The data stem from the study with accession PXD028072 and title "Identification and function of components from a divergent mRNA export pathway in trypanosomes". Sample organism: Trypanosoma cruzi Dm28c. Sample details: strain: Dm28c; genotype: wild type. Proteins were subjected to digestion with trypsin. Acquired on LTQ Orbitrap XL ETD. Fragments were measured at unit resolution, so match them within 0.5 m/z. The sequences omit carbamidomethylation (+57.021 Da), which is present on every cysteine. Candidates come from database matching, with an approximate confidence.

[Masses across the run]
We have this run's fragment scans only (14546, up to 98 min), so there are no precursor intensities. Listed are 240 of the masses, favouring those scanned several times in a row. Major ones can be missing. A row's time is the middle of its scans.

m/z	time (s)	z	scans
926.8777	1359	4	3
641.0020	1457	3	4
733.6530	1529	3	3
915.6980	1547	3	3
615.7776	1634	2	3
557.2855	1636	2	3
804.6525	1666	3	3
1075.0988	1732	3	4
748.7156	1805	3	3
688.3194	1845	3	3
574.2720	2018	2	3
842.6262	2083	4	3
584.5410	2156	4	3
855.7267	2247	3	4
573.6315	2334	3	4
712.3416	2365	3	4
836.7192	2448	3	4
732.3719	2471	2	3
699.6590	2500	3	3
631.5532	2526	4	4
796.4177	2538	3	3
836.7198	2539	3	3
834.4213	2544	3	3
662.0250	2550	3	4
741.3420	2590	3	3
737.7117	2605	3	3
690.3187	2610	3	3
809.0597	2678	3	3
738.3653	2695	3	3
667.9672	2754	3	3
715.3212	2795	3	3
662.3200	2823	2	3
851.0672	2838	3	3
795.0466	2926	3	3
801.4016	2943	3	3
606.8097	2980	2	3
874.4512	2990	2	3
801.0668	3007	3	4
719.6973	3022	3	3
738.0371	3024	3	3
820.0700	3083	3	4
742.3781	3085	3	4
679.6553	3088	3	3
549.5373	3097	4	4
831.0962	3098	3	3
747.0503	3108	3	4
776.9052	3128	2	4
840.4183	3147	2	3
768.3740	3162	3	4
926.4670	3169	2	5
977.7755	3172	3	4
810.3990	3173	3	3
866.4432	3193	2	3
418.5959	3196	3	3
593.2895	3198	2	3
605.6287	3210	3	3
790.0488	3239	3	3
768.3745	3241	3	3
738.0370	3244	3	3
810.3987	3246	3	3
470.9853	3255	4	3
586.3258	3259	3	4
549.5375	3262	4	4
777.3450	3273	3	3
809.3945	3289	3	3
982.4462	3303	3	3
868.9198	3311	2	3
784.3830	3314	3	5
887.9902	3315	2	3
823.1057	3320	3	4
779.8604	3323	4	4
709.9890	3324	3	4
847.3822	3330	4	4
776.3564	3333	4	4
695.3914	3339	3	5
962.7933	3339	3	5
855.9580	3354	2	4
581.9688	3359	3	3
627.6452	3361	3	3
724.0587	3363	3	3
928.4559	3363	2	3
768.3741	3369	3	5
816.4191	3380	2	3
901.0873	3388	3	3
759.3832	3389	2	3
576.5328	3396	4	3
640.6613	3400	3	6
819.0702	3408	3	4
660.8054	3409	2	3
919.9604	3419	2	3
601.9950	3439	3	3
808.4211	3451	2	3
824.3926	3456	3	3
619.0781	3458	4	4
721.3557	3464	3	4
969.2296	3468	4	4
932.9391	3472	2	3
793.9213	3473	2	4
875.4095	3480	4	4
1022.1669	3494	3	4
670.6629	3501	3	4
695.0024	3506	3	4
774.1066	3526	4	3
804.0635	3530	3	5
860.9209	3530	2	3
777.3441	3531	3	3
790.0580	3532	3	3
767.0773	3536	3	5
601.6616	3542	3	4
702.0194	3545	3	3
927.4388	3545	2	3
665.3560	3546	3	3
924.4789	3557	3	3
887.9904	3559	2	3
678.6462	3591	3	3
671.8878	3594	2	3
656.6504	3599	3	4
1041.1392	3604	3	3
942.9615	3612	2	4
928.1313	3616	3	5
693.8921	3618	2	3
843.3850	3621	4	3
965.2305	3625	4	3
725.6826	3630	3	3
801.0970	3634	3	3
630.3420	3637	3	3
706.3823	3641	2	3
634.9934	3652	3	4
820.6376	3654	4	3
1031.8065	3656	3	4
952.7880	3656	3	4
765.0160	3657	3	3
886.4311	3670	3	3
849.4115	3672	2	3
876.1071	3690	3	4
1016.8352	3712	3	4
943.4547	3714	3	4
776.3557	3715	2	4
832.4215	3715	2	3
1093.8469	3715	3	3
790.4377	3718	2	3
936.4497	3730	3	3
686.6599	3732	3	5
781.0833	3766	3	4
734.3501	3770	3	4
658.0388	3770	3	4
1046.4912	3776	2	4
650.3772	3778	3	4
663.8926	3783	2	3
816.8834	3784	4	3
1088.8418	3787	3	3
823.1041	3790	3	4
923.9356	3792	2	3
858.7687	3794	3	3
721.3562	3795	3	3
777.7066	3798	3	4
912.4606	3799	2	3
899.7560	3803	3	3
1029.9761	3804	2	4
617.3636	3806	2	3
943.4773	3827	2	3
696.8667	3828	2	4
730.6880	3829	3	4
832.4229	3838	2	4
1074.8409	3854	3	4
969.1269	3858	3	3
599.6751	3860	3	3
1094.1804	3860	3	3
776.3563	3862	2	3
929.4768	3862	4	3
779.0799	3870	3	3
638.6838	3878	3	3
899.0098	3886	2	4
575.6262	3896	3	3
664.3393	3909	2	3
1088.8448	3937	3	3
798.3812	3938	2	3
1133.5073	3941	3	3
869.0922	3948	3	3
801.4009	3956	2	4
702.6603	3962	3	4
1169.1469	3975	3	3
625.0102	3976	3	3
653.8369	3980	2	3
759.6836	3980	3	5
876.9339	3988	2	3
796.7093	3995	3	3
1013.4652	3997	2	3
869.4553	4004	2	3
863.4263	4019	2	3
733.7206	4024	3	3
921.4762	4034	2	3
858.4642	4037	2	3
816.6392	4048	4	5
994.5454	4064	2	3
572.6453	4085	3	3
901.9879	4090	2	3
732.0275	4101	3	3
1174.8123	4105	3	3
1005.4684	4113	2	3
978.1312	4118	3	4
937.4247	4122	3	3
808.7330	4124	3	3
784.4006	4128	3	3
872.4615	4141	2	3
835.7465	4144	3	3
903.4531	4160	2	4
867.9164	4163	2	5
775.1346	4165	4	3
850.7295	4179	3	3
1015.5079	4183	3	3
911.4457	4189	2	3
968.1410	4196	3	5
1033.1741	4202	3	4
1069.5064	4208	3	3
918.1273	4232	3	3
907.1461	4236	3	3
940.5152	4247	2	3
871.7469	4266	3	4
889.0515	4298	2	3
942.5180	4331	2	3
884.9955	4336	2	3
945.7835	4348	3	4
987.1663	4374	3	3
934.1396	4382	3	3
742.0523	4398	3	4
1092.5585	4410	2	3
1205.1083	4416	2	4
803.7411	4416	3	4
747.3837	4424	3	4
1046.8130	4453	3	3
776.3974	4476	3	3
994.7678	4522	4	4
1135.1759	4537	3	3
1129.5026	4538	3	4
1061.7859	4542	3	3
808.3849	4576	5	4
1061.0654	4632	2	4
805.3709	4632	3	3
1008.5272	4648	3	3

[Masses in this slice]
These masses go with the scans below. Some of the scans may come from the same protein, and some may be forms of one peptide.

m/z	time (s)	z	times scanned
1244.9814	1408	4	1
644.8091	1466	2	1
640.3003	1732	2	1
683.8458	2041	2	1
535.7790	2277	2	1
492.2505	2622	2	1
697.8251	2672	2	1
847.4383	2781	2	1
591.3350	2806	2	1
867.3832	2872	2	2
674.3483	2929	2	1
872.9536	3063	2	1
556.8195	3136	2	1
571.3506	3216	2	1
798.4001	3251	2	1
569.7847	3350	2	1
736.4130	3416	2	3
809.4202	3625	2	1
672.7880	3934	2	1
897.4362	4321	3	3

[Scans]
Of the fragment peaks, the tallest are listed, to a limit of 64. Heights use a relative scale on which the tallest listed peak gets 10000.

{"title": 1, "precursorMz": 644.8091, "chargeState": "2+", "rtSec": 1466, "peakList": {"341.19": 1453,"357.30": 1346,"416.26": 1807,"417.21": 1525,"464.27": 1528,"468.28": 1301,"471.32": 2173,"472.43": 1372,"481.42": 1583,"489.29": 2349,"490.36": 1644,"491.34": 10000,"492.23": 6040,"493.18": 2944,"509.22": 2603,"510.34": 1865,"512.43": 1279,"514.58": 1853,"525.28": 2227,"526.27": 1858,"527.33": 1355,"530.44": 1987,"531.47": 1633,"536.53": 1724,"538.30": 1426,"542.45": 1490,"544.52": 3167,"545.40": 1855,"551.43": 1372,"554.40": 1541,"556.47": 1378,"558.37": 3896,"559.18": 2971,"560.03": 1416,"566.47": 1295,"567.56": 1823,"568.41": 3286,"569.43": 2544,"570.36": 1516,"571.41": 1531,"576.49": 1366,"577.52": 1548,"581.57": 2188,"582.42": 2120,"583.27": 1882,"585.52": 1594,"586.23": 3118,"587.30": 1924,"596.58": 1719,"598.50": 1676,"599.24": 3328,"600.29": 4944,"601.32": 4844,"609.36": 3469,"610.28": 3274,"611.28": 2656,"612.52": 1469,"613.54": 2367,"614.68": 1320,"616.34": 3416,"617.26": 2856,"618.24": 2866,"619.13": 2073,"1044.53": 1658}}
Leading candidate: not identified

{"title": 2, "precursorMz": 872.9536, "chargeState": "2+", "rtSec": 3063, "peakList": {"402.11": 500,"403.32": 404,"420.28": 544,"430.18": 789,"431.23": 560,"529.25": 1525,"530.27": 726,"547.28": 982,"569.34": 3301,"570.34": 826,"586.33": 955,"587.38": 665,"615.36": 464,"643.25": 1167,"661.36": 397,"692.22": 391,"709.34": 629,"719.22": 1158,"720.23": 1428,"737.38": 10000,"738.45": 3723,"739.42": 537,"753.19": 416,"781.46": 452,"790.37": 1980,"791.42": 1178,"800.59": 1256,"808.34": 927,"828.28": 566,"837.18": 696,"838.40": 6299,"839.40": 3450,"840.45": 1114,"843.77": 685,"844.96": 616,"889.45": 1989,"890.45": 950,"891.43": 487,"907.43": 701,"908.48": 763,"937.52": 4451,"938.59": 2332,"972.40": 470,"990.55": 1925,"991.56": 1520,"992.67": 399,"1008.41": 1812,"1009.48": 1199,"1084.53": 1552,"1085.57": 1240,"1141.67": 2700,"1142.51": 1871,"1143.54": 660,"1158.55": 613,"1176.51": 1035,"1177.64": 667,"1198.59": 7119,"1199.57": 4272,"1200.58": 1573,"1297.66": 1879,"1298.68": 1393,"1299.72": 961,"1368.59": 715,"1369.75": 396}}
Leading candidate: FGTAAVGGFVTPAPEAPR (confidence 0.99)
From: 60S ribosomal protein L13 (TCDM_00273, V5BX72)
Identified fragments: {"y5+": 569.34, "y7+": 737.38, "y8+": 838.40, "y9+": 937.52, "y10+": 1084.53, "y11+": 1141.67, "y12+": 1198.59, "y13+": 1297.66, "y14+": 1368.59, "b6+": 547.28, "b8+": 661.36, "b9+": 808.34, "b10+": 907.43, "b11+": 1008.41, "b13+": 1176.51, "b5-H2O+": 430.18, "b6-H2O+": 529.25, "b7-H2O+": 586.33, "b8-H2O+": 643.25, "b9-H2O+": 790.37, "b10-H2O+": 889.45, "b11-H2O+": 990.55, "b13-H2O+": 1158.55, "a5+": 420.28, "y5+ 13C": 570.34, "y7+ 13C": 738.45, "b9-H2O+ 13C": 791.42, "y8+ 13C": 839.40, "b10-H2O+ 13C": 890.45, "y9+ 13C": 938.59, "b11-H2O+ 13C": 991.56, "b11+ 13C": 1009.48, "y10+ 13C": 1085.57, "y11+ 13C": 1142.51, "b13+ 13C": 1177.64, "y12+ 13C": 1199.57, "y13+ 13C": 1298.68, "y14+ 13C": 1369.75}

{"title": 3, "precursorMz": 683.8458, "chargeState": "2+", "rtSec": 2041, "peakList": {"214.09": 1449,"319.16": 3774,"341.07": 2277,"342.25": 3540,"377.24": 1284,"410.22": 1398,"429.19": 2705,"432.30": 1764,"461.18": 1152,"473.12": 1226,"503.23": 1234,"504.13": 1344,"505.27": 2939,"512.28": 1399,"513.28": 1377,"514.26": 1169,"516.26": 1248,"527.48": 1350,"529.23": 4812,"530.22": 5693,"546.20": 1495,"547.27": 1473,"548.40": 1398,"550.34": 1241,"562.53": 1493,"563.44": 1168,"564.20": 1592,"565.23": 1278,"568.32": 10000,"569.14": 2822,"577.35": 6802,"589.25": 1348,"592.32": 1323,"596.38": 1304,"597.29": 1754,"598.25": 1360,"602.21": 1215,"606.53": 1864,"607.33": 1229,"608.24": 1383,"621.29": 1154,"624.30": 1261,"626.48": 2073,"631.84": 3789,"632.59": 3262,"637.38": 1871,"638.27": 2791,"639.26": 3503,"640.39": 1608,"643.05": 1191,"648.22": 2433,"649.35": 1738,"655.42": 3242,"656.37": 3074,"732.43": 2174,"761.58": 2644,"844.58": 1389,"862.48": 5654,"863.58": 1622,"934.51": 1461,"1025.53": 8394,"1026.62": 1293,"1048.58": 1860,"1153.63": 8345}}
Leading candidate: NVQYTEEAITAK (confidence 0.99)
From: Inositol-3-phosphate synthase (TCDM_08270, V5B836)
Identified fragments: {"y3+": 319.16, "y4+": 432.30, "y5+": 503.23, "y6+": 632.59, "y7+": 761.58, "y8+": 862.48, "y9+": 1025.53, "y10+": 1153.63, "y10++": 577.35, "b2+": 214.09, "b3+": 342.25, "b4+": 505.27, "b9+": 1048.58, "b5-NH3+": 589.25, "y8+ 13C": 863.58, "y9+ 13C": 1026.62}

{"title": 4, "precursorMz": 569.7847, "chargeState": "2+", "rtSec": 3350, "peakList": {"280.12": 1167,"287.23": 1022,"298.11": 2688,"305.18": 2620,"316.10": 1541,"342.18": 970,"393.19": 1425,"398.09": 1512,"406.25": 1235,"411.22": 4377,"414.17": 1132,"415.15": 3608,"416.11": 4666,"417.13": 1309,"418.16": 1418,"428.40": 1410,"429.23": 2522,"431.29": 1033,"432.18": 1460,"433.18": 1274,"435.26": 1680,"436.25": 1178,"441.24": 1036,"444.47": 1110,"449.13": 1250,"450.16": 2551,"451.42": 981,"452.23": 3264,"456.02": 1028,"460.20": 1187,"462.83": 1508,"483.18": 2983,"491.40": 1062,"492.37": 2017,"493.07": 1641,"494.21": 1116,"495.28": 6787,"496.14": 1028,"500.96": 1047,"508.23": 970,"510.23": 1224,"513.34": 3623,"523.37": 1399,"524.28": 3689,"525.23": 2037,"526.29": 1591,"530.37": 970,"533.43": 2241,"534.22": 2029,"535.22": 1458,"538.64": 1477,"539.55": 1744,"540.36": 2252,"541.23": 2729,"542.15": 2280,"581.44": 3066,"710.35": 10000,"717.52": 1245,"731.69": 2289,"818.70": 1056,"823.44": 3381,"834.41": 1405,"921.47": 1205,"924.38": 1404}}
Leading candidate: (+42.01)-ATTLEEFSAK (confidence 0.99)
From: Kinetoplastid membrane protein 11 (KMP-11, Q9U6Z1)
Identified fragments: {"y3+": 305.18, "y4+": 452.23, "y5+": 581.44, "y6+": 710.35, "y7+": 823.44, "y8+": 924.38, "y8++": 462.83, "y9++": 513.34, "b3+": 316.10, "b4+": 429.23, "b7+": 834.41, "b8+": 921.47, "y3-H2O+": 287.23, "y4-NH3+": 435.26, "b3-H2O+": 298.11, "b4-H2O+": 411.22}

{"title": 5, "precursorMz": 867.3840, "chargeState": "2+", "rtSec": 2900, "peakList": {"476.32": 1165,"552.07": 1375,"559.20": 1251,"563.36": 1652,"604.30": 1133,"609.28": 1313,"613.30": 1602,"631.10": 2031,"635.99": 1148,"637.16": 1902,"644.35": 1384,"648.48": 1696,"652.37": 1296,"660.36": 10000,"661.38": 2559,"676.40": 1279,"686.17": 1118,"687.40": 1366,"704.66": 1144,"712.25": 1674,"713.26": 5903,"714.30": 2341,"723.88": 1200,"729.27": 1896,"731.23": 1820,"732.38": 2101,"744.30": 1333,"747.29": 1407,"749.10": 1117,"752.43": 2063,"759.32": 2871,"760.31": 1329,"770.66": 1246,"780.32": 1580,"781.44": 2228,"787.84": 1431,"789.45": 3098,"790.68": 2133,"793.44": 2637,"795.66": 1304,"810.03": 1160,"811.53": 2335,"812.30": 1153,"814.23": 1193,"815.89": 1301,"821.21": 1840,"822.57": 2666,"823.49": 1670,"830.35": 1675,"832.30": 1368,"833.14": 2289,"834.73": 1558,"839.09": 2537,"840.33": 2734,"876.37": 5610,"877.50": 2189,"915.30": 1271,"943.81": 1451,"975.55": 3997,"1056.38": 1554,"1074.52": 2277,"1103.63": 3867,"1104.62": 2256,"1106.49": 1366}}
Leading candidate: DDGEDVQVSEPSPFGR (confidence 0.99)
From: Protein mkt1 (TCDM_02077, V5BX20)
Identified fragments: {"y4+": 476.32, "y5+": 563.36, "y6+": 660.36, "y7+": 789.45, "y8+": 876.37, "y9+": 975.55, "y10+": 1103.63, "y14++": 752.43, "y15++": 810.03, "b7+": 759.32, "b10+": 1074.52, "b6-H2O+": 613.30, "y6+ 13C": 661.38, "b7+ 13C": 760.31, "y8+ 13C": 877.50, "y10+ 13C": 1104.62}

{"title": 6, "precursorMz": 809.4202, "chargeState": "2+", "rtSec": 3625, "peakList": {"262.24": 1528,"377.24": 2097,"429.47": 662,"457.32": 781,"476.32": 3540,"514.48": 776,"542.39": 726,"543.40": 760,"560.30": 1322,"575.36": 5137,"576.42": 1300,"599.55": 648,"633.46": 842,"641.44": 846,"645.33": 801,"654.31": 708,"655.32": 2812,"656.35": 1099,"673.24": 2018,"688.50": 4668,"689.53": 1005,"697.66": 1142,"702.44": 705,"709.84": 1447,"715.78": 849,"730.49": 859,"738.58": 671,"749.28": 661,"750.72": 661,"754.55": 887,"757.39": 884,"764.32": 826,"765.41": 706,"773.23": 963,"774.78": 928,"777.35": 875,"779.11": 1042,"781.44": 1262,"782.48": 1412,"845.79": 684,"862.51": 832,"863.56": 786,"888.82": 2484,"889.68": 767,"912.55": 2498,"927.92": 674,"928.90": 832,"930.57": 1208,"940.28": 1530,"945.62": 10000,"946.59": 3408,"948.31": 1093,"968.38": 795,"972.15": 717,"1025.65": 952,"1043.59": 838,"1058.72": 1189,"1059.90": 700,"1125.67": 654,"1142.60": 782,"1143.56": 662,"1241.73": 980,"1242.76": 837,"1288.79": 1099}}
Leading candidate: ISEDDLGSLIVVDSR (confidence 0.99)
From: Protein mkt1 (TCDM_02077, V5BX20)
Identified fragments: {"y2+": 262.24, "y3+": 377.24, "y4+": 476.32, "y5+": 575.36, "y6+": 688.50, "y9+": 945.62, "y10+": 1058.72, "y12+": 1288.79, "b5+": 560.30, "b6+": 673.24, "b7+": 730.49, "b9+": 930.57, "b10+": 1043.59, "b11+": 1142.60, "b12+": 1241.73, "b5-H2O+": 542.39, "b6-H2O+": 655.32, "b9-H2O+": 912.55, "b10-H2O+": 1025.65, "b11-NH3+": 1125.67, "a7+": 702.44, "a6+ or y12++": 645.33, "y5+ 13C": 576.42, "b6-H2O+ 13C": 656.35, "y6+ 13C": 689.53, "y9+ 13C": 946.59, "y10+ 13C": 1059.90, "b11+ 13C": 1143.56, "b12+ 13C": 1242.76}

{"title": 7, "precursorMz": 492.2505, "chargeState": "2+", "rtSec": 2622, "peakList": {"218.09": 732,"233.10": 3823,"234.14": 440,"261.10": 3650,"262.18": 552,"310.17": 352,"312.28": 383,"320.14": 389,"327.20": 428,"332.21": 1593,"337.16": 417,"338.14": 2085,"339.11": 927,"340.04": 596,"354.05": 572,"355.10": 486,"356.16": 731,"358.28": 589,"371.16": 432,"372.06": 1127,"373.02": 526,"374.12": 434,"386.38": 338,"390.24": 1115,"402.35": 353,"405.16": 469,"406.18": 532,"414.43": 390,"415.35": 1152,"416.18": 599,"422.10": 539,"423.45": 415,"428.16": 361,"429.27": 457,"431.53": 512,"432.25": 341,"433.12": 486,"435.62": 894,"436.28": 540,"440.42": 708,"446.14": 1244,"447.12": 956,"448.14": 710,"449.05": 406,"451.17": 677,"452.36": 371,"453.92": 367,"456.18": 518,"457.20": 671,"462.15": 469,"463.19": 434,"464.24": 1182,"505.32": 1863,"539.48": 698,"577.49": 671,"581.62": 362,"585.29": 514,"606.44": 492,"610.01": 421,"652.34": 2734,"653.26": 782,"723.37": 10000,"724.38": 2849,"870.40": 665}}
Leading candidate: LFAFDSQR (confidence 0.99)
From: Uncharacterized protein (TCDM_10416, V5BC23)
Identified fragments: {"y3+": 390.24, "y4+": 505.32, "y5+": 652.34, "y6+": 723.37, "y7+": 870.40, "y7++": 435.62, "b2+": 261.10, "b3+": 332.21, "a2+": 233.10, "y5+ 13C": 653.26, "y6+ 13C": 724.38}

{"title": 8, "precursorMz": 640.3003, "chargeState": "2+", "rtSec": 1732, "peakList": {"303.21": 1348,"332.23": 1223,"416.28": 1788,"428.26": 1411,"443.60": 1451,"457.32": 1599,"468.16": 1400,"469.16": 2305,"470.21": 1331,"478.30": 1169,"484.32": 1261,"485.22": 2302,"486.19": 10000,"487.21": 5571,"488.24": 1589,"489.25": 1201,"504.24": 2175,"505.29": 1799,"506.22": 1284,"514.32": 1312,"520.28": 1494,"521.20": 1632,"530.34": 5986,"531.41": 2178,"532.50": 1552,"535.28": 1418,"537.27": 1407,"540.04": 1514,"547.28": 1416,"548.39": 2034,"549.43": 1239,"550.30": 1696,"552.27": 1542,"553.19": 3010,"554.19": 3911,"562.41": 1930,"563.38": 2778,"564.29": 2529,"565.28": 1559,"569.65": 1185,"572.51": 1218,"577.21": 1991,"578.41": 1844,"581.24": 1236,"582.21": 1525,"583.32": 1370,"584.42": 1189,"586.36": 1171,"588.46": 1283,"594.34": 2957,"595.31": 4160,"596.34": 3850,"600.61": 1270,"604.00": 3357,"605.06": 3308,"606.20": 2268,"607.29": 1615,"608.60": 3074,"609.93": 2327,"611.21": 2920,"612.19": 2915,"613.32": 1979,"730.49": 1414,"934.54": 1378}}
Leading candidate: SEEGM(+15.99)SINIQR (confidence 0.90)
From: 60S ribosomal protein L13 (TCDM_00273, V5BX72)
Identified fragments: {"y2+": 303.21, "y3+": 416.28, "y4+": 530.34, "y6+": 730.49, "y8+": 934.54, "b5+": 550.30, "y4+ 13C": 531.41}

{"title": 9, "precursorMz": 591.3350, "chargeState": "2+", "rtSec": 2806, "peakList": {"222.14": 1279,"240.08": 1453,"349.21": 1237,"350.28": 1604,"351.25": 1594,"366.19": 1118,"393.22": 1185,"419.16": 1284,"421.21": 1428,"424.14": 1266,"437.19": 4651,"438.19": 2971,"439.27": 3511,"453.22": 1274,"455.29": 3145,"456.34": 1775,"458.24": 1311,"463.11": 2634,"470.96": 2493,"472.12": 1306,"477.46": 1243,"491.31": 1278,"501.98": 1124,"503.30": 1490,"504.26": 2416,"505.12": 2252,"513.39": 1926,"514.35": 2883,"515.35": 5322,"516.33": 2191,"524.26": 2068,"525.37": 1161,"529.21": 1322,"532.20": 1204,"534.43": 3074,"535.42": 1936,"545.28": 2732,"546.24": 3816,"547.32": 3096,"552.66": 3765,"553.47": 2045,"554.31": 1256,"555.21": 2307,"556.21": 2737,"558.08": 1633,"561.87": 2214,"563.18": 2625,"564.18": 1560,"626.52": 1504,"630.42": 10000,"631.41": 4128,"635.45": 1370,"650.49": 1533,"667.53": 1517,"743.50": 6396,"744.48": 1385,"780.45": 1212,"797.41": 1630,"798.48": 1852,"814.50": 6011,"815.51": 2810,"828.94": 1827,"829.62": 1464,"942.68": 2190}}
Leading candidate: (-17.03)-QKQAIDNLLR (confidence 0.99)
From: Inositol-3-phosphate synthase (TCDM_08270, V5B836)
Identified fragments: {"y4+": 515.35, "y5+": 630.42, "y6+": 743.50, "y7+": 814.50, "y8+": 942.68, "b2+": 240.08, "b4+": 439.27, "b2-H2O+": 222.14, "b3-H2O+": 350.28, "b4-H2O+": 421.21, "b5-H2O+": 534.43, "y4+ 13C": 516.33, "y5+ 13C": 631.41, "y6+ 13C": 744.48, "y7+ 13C": 815.51}

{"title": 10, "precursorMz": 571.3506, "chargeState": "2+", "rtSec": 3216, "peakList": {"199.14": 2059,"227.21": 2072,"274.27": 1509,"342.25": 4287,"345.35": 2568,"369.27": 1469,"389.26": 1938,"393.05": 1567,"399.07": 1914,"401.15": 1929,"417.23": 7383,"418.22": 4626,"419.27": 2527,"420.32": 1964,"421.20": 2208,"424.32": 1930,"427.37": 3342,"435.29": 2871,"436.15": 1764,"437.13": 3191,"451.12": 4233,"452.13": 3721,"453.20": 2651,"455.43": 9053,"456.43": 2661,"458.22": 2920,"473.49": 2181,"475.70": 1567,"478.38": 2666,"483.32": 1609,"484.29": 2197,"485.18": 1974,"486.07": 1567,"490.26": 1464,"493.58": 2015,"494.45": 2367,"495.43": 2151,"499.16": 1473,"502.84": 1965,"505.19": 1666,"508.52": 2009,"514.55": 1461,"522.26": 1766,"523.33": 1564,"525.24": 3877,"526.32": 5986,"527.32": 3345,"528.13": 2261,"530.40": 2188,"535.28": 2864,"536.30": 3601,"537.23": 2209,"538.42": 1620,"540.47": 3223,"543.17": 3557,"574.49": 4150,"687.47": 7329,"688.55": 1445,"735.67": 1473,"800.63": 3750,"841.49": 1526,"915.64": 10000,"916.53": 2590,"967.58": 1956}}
Leading candidate: IIDLITQAVR (confidence 0.99)
From: Protein mkt1 (TCDM_02077, V5BX20)
Identified fragments: {"y2+": 274.27, "y3+": 345.35, "y4+": 473.49, "y5+": 574.49, "y6+": 687.47, "y7+": 800.63, "y8+": 915.64, "b2+": 227.21, "b3+": 342.25, "b4+": 455.43, "a4+": 427.37, "b4+ 13C": 456.43, "y6+ 13C": 688.55, "y8+ 13C": 916.53}

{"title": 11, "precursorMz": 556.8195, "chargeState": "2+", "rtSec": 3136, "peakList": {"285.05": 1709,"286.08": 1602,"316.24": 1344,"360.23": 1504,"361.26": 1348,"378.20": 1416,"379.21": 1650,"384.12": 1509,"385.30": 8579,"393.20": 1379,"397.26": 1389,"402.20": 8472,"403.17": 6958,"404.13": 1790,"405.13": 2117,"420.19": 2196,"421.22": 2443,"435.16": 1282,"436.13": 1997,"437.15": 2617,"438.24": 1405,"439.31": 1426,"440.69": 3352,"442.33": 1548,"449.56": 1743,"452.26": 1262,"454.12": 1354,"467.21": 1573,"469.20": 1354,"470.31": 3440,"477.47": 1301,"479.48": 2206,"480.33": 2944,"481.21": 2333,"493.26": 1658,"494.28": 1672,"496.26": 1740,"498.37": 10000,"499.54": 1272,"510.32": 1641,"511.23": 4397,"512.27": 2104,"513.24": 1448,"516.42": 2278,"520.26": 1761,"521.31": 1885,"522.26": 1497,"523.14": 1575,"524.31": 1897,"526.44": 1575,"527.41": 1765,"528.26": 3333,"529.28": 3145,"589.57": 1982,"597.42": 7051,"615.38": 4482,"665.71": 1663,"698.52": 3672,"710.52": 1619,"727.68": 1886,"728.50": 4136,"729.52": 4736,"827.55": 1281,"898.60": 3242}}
Leading candidate: DVAETVLPLR (confidence 0.99)
From: Protein mkt1 (TCDM_02077, V5BX20)
Identified fragments: {"y3+": 385.30, "y4+": 498.37, "y5+": 597.42, "y6+": 698.52, "y7+": 827.55, "y8+": 898.60, "b6+": 615.38, "b7+": 728.50, "b4-H2O+": 397.26}

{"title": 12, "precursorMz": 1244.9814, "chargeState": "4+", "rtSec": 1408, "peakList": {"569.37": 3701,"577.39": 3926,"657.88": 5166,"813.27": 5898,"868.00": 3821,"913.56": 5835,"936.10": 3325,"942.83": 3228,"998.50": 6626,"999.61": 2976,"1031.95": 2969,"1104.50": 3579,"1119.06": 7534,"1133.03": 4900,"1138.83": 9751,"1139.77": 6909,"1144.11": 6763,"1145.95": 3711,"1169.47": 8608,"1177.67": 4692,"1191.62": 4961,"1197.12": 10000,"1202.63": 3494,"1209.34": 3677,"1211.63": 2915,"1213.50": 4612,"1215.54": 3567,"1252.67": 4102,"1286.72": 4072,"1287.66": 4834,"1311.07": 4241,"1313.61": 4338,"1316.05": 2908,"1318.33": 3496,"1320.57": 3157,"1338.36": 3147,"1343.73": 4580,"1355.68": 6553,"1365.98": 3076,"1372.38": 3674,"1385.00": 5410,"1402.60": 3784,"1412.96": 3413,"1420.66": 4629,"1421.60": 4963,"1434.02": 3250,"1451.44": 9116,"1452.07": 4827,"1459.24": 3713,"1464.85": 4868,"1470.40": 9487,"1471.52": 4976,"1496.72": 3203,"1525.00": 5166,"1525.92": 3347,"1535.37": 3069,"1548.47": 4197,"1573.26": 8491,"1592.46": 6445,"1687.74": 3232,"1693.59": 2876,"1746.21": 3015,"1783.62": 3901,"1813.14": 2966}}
Leading candidate: no reliable match

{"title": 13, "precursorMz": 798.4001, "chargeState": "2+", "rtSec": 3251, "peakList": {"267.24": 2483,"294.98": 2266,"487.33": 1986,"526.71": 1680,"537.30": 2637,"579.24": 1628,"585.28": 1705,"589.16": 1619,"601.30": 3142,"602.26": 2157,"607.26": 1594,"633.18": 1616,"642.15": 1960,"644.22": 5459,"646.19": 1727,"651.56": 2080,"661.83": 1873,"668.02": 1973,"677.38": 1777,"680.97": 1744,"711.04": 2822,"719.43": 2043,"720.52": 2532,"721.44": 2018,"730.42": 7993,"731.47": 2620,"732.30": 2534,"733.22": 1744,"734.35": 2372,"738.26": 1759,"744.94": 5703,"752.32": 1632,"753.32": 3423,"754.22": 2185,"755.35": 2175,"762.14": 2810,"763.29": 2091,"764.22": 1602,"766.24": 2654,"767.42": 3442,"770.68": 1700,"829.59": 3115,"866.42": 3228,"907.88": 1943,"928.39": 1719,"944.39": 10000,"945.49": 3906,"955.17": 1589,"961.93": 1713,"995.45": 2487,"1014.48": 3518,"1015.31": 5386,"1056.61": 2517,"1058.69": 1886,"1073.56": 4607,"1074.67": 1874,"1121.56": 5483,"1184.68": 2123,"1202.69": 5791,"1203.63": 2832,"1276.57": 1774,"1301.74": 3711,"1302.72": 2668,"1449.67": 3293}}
Leading candidate: FFVEEDVENQIVK (confidence 0.99)
From: Protein mkt1 (TCDM_02077, V5BX20)
Identified fragments: {"y4+": 487.33, "y5+": 601.30, "y6+": 730.42, "y7+": 829.59, "y8+": 944.39, "y9+": 1073.56, "y9++": 537.30, "y10+": 1202.69, "y11+": 1301.74, "y11++": 651.56, "b2+": 294.98, "b6+": 767.42, "b7+": 866.42, "b8+": 995.45, "b12+": 1449.67, "y9-NH3+": 1056.61, "y10-H2O+": 1184.68, "a2+": 267.24, "y6+ 13C": 731.47, "y8+ 13C": 945.49, "y9+ 13C": 1074.67, "y10+ 13C": 1203.63, "y11+ 13C": 1302.72}

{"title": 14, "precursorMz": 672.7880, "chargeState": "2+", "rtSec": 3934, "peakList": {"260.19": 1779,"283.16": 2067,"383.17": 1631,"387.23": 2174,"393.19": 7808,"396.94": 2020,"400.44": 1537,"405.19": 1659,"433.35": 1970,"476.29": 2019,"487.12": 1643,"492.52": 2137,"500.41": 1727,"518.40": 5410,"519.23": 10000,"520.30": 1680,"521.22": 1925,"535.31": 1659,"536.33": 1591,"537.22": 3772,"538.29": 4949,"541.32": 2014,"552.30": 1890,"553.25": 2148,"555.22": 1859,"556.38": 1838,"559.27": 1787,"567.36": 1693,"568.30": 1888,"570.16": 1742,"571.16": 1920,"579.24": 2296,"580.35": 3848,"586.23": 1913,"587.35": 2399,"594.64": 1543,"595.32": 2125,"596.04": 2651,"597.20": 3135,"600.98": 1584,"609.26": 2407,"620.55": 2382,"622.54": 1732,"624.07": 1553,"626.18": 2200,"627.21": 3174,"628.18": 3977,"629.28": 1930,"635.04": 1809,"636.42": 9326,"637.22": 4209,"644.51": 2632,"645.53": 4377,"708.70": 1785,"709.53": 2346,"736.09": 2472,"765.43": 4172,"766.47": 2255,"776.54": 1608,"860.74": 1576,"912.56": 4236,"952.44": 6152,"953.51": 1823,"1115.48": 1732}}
Leading candidate: (-17.03)-QGTYFEGWSMR (confidence 0.98)
From: Uncharacterized protein (TCDM_10416, V5BC23)
Identified fragments: {"y3+": 393.19, "y4+": 579.24, "y5+": 636.42, "y6+": 765.43, "y7+": 912.56, "y8++": 538.29, "b4+": 433.35, "b5+": 580.35, "b6+": 709.53, "b8+": 952.44, "a4+": 405.19, "b8+ 13C": 953.51}

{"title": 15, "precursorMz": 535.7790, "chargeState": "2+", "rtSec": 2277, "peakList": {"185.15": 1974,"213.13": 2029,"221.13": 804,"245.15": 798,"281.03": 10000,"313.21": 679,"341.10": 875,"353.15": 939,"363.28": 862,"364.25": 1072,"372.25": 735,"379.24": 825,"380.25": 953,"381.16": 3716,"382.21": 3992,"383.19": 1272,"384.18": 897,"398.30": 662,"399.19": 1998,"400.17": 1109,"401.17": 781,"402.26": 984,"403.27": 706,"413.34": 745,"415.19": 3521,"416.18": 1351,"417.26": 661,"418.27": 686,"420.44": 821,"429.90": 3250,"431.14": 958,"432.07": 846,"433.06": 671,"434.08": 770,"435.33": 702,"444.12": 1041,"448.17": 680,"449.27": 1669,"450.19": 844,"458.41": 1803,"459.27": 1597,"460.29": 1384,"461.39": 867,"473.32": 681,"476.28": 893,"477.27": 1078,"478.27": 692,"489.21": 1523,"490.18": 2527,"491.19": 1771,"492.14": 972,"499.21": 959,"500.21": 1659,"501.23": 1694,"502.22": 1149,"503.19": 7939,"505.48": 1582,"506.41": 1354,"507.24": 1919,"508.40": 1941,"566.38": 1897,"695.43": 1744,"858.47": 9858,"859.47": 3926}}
Leading candidate: VIYEYVER (confidence 0.95)
From: glutamine synthetase (TCDM_13663, V5CHQ8)
Identified fragments: {"y3+": 403.27, "y4+": 566.38, "y5+": 695.43, "y6+": 858.47, "y6++": 429.90, "b2+": 213.13, "b4+": 505.48, "a2+": 185.15, "y6+ 13C": 859.47}

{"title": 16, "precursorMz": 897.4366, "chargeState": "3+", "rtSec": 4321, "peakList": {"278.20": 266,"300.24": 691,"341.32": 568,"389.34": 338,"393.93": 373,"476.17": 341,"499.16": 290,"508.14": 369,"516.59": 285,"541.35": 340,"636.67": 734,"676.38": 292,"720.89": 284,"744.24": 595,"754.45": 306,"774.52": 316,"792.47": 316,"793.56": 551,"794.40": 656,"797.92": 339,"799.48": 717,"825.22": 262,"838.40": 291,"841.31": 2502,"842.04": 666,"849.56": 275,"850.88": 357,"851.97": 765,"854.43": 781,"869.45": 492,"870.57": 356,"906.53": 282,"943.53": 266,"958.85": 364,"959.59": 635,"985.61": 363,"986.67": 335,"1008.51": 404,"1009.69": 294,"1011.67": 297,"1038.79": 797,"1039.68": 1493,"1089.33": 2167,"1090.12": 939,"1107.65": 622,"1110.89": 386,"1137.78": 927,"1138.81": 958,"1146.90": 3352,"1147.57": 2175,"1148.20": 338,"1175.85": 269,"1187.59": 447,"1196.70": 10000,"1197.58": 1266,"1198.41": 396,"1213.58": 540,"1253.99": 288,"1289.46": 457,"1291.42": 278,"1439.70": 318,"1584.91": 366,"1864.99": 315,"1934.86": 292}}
Leading candidate: no confident match

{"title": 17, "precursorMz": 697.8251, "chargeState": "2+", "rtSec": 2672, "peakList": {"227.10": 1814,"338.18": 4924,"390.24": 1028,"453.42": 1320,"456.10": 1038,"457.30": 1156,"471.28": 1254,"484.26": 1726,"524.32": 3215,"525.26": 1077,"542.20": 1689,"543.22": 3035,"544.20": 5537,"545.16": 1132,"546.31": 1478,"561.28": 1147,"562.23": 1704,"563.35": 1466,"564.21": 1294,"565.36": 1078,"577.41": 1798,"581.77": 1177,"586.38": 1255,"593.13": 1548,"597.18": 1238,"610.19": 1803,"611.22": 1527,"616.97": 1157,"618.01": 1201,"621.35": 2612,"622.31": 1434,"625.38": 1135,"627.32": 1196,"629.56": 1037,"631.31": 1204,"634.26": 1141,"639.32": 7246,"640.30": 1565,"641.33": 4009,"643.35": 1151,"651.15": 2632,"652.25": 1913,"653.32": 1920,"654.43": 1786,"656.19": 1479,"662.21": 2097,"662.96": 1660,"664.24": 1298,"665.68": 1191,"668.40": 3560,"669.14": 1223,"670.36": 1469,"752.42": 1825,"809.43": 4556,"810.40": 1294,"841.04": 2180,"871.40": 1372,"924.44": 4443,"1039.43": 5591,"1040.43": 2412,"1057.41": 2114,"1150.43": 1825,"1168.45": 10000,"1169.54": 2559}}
Leading candidate: ILEDDGLDADYR (confidence 0.99)
From: glutamine synthetase (TCDM_13663, V5CHQ8)
Identified fragments: {"y2+": 338.18, "y4+": 524.32, "y5+": 639.32, "y6+": 752.42, "y7+": 809.43, "y8+": 924.44, "y9+": 1039.43, "y10+": 1168.45, "y11++": 641.33, "b2+": 227.10, "b4+": 471.28, "b5+": 586.38, "b6+": 643.35, "b8+": 871.40, "b10+": 1057.41, "b6-H2O+": 625.38, "y4+ 13C": 525.26, "y5+ 13C": 640.30, "y7+ 13C": 810.40, "y9+ 13C": 1040.43, "y10+ 13C": 1169.54}

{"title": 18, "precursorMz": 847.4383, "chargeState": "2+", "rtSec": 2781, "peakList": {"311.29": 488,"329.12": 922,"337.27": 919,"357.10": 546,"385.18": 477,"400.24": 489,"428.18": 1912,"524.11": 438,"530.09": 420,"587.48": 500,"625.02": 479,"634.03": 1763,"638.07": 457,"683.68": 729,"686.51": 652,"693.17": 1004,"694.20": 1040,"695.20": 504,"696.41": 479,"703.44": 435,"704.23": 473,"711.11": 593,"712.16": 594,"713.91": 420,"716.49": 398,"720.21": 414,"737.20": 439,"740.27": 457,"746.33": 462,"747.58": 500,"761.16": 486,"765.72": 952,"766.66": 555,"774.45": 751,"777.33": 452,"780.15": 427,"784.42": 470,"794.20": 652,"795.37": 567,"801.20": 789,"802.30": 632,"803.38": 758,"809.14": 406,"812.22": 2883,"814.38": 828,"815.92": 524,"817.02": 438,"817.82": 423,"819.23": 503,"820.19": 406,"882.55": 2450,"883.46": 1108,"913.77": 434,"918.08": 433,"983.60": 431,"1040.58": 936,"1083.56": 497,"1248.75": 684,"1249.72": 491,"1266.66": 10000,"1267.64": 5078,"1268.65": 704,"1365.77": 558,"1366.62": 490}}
Leading candidate: APCVPEGTPVVNALNR (confidence 0.90)
From: Inositol-3-phosphate synthase (TCDM_08270, V5B836)
Identified fragments: {"y6+": 686.51, "y8+": 882.55, "y9+": 983.60, "y10+": 1040.58, "y12+": 1266.66, "y12++": 634.03, "y13+": 1365.77, "b3+": 329.12, "b4+": 428.18, "y3-NH3+": 385.18, "y12-H2O+": 1248.75, "b7-H2O+": 693.17, "a4+": 400.24, "b8+ or y15++": 812.22, "y8+ 13C": 883.46, "y12+ 13C": 1267.64, "y13+ 13C": 1366.62}

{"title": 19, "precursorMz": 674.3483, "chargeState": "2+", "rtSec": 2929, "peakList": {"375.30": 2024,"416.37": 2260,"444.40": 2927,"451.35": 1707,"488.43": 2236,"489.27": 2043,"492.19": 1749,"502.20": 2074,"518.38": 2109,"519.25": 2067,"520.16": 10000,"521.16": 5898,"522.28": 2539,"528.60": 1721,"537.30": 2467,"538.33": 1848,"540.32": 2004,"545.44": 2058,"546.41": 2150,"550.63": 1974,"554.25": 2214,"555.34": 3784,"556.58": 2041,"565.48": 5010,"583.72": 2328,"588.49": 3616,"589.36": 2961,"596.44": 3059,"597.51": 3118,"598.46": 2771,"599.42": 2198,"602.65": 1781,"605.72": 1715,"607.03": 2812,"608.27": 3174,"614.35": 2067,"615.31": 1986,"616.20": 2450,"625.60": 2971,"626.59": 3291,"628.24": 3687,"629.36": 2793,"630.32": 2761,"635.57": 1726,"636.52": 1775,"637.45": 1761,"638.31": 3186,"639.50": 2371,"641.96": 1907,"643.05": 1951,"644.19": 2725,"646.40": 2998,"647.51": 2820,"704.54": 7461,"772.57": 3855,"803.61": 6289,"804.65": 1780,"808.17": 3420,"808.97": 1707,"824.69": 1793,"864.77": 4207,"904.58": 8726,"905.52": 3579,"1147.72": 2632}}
Leading candidate: VTGWTVDTLEAR (confidence 0.99)
From: Calpain-like cysteine peptidase (TCDM_09417, V5AQ29)
Identified fragments: {"y3+": 375.30, "y4+": 488.43, "y6+": 704.54, "y7+": 803.61, "y8+": 904.58, "y10+": 1147.72, "b4+": 444.40, "b5+": 545.44, "a4+": 416.37, "y7+ 13C": 804.65, "y8+ 13C": 905.52}

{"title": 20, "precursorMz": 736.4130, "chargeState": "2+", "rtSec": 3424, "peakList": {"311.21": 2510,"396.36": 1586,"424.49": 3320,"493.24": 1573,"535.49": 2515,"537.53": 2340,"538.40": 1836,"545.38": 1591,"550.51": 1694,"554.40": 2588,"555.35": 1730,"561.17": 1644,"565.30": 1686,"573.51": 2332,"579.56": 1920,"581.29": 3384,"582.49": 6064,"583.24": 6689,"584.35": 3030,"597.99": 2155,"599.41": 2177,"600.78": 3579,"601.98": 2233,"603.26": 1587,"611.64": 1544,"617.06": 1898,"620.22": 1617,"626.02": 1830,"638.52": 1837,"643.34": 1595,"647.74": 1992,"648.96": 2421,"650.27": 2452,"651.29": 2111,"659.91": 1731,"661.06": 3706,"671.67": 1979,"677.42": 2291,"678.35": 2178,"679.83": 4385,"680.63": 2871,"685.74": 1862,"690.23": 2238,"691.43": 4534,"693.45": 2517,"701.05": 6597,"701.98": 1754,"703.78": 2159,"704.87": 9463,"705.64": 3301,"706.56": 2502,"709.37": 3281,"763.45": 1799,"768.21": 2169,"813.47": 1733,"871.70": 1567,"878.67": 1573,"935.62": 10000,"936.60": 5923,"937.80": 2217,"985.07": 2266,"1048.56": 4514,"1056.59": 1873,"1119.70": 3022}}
Leading candidate: LPAAALGDIVM(+15.99)ASVK (confidence 0.99)
From: Large ribosomal subunit protein uL14 (RPL23, Q94776)
Identified fragments: {"y6+": 650.27, "y7+": 763.45, "y8+": 878.67, "y9+": 935.62, "y10+": 1048.56, "y11+": 1119.70, "y14++": 679.83, "b5+": 424.49, "b6+": 537.53, "b8+": 709.37, "b8-H2O+": 691.43, "a5+": 396.36, "y9+ 13C": 936.60}

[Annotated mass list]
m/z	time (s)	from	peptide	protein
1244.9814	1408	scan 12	unknown	-
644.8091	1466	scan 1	unknown	-
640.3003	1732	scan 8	SEEGM(+15.99)SINIQR	60S ribosomal protein L13 (V5BX72)
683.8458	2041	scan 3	NVQYTEEAITAK	Inositol-3-phosphate synthase (V5B836)
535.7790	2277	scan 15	VIYEYVER	glutamine synthetase (V5CHQ8)
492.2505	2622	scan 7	LFAFDSQR	Uncharacterized protein (V5BC23)
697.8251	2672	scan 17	ILEDDGLDADYR	glutamine synthetase (V5CHQ8)
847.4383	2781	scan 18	APCVPEGTPVVNALNR	Inositol-3-phosphate synthase (V5B836)
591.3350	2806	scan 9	(-17.03)-QKQAIDNLLR	Inositol-3-phosphate synthase (V5B836)
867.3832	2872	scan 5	DDGEDVQVSEPSPFGR	Protein mkt1 (V5BX20)
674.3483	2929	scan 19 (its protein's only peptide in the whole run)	VTGWTVDTLEAR	Calpain-like cysteine peptidase (V5AQ29) (rests on one peptide)
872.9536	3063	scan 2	FGTAAVGGFVTPAPEAPR	60S ribosomal protein L13 (V5BX72)
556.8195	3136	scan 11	DVAETVLPLR	Protein mkt1 (V5BX20)
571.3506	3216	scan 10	IIDLITQAVR	Protein mkt1 (V5BX20)
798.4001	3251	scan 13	FFVEEDVENQIVK	Protein mkt1 (V5BX20)
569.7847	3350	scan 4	(+42.01)-ATTLEEFSAK	KMP-11
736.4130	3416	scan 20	LPAAALGDIVM(+15.99)ASVK	RPL23
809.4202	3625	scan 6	ISEDDLGSLIVVDSR	Protein mkt1 (V5BX20)
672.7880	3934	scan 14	(-17.03)-QGTYFEGWSMR	Uncharacterized protein (V5BC23)
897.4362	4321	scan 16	unknown	-

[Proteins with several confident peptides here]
- Scans 2 and 8: 2 peptides of 60S ribosomal protein L13 (TCDM_00273, V5BX72). These scans cover residues 110-120 and 158-175 of its 218 residues.
- Scans 3, 9 and 18: 3 peptides of Inositol-3-phosphate synthase (TCDM_08270, V5B836). These scans cover residues 11-22 and 478-503 of its 529 residues.
- Scans 5, 6, 10, 11 and 13: 5 peptides of Protein mkt1 (TCDM_02077, V5BX20). These scans cover residues 48-57, 150-162, 236-250, 393-402 and 505-520 of its 734 residues.
- Scans 7 and 14: 2 peptides of Uncharacterized protein (TCDM_10416, V5BC23). These scans cover residues 9-27 of its 575 residues.
- Scans 15 and 17: 2 peptides of glutamine synthetase (TCDM_13663, V5CHQ8). These scans cover residues 228-239 and 269-276 of its 381 residues.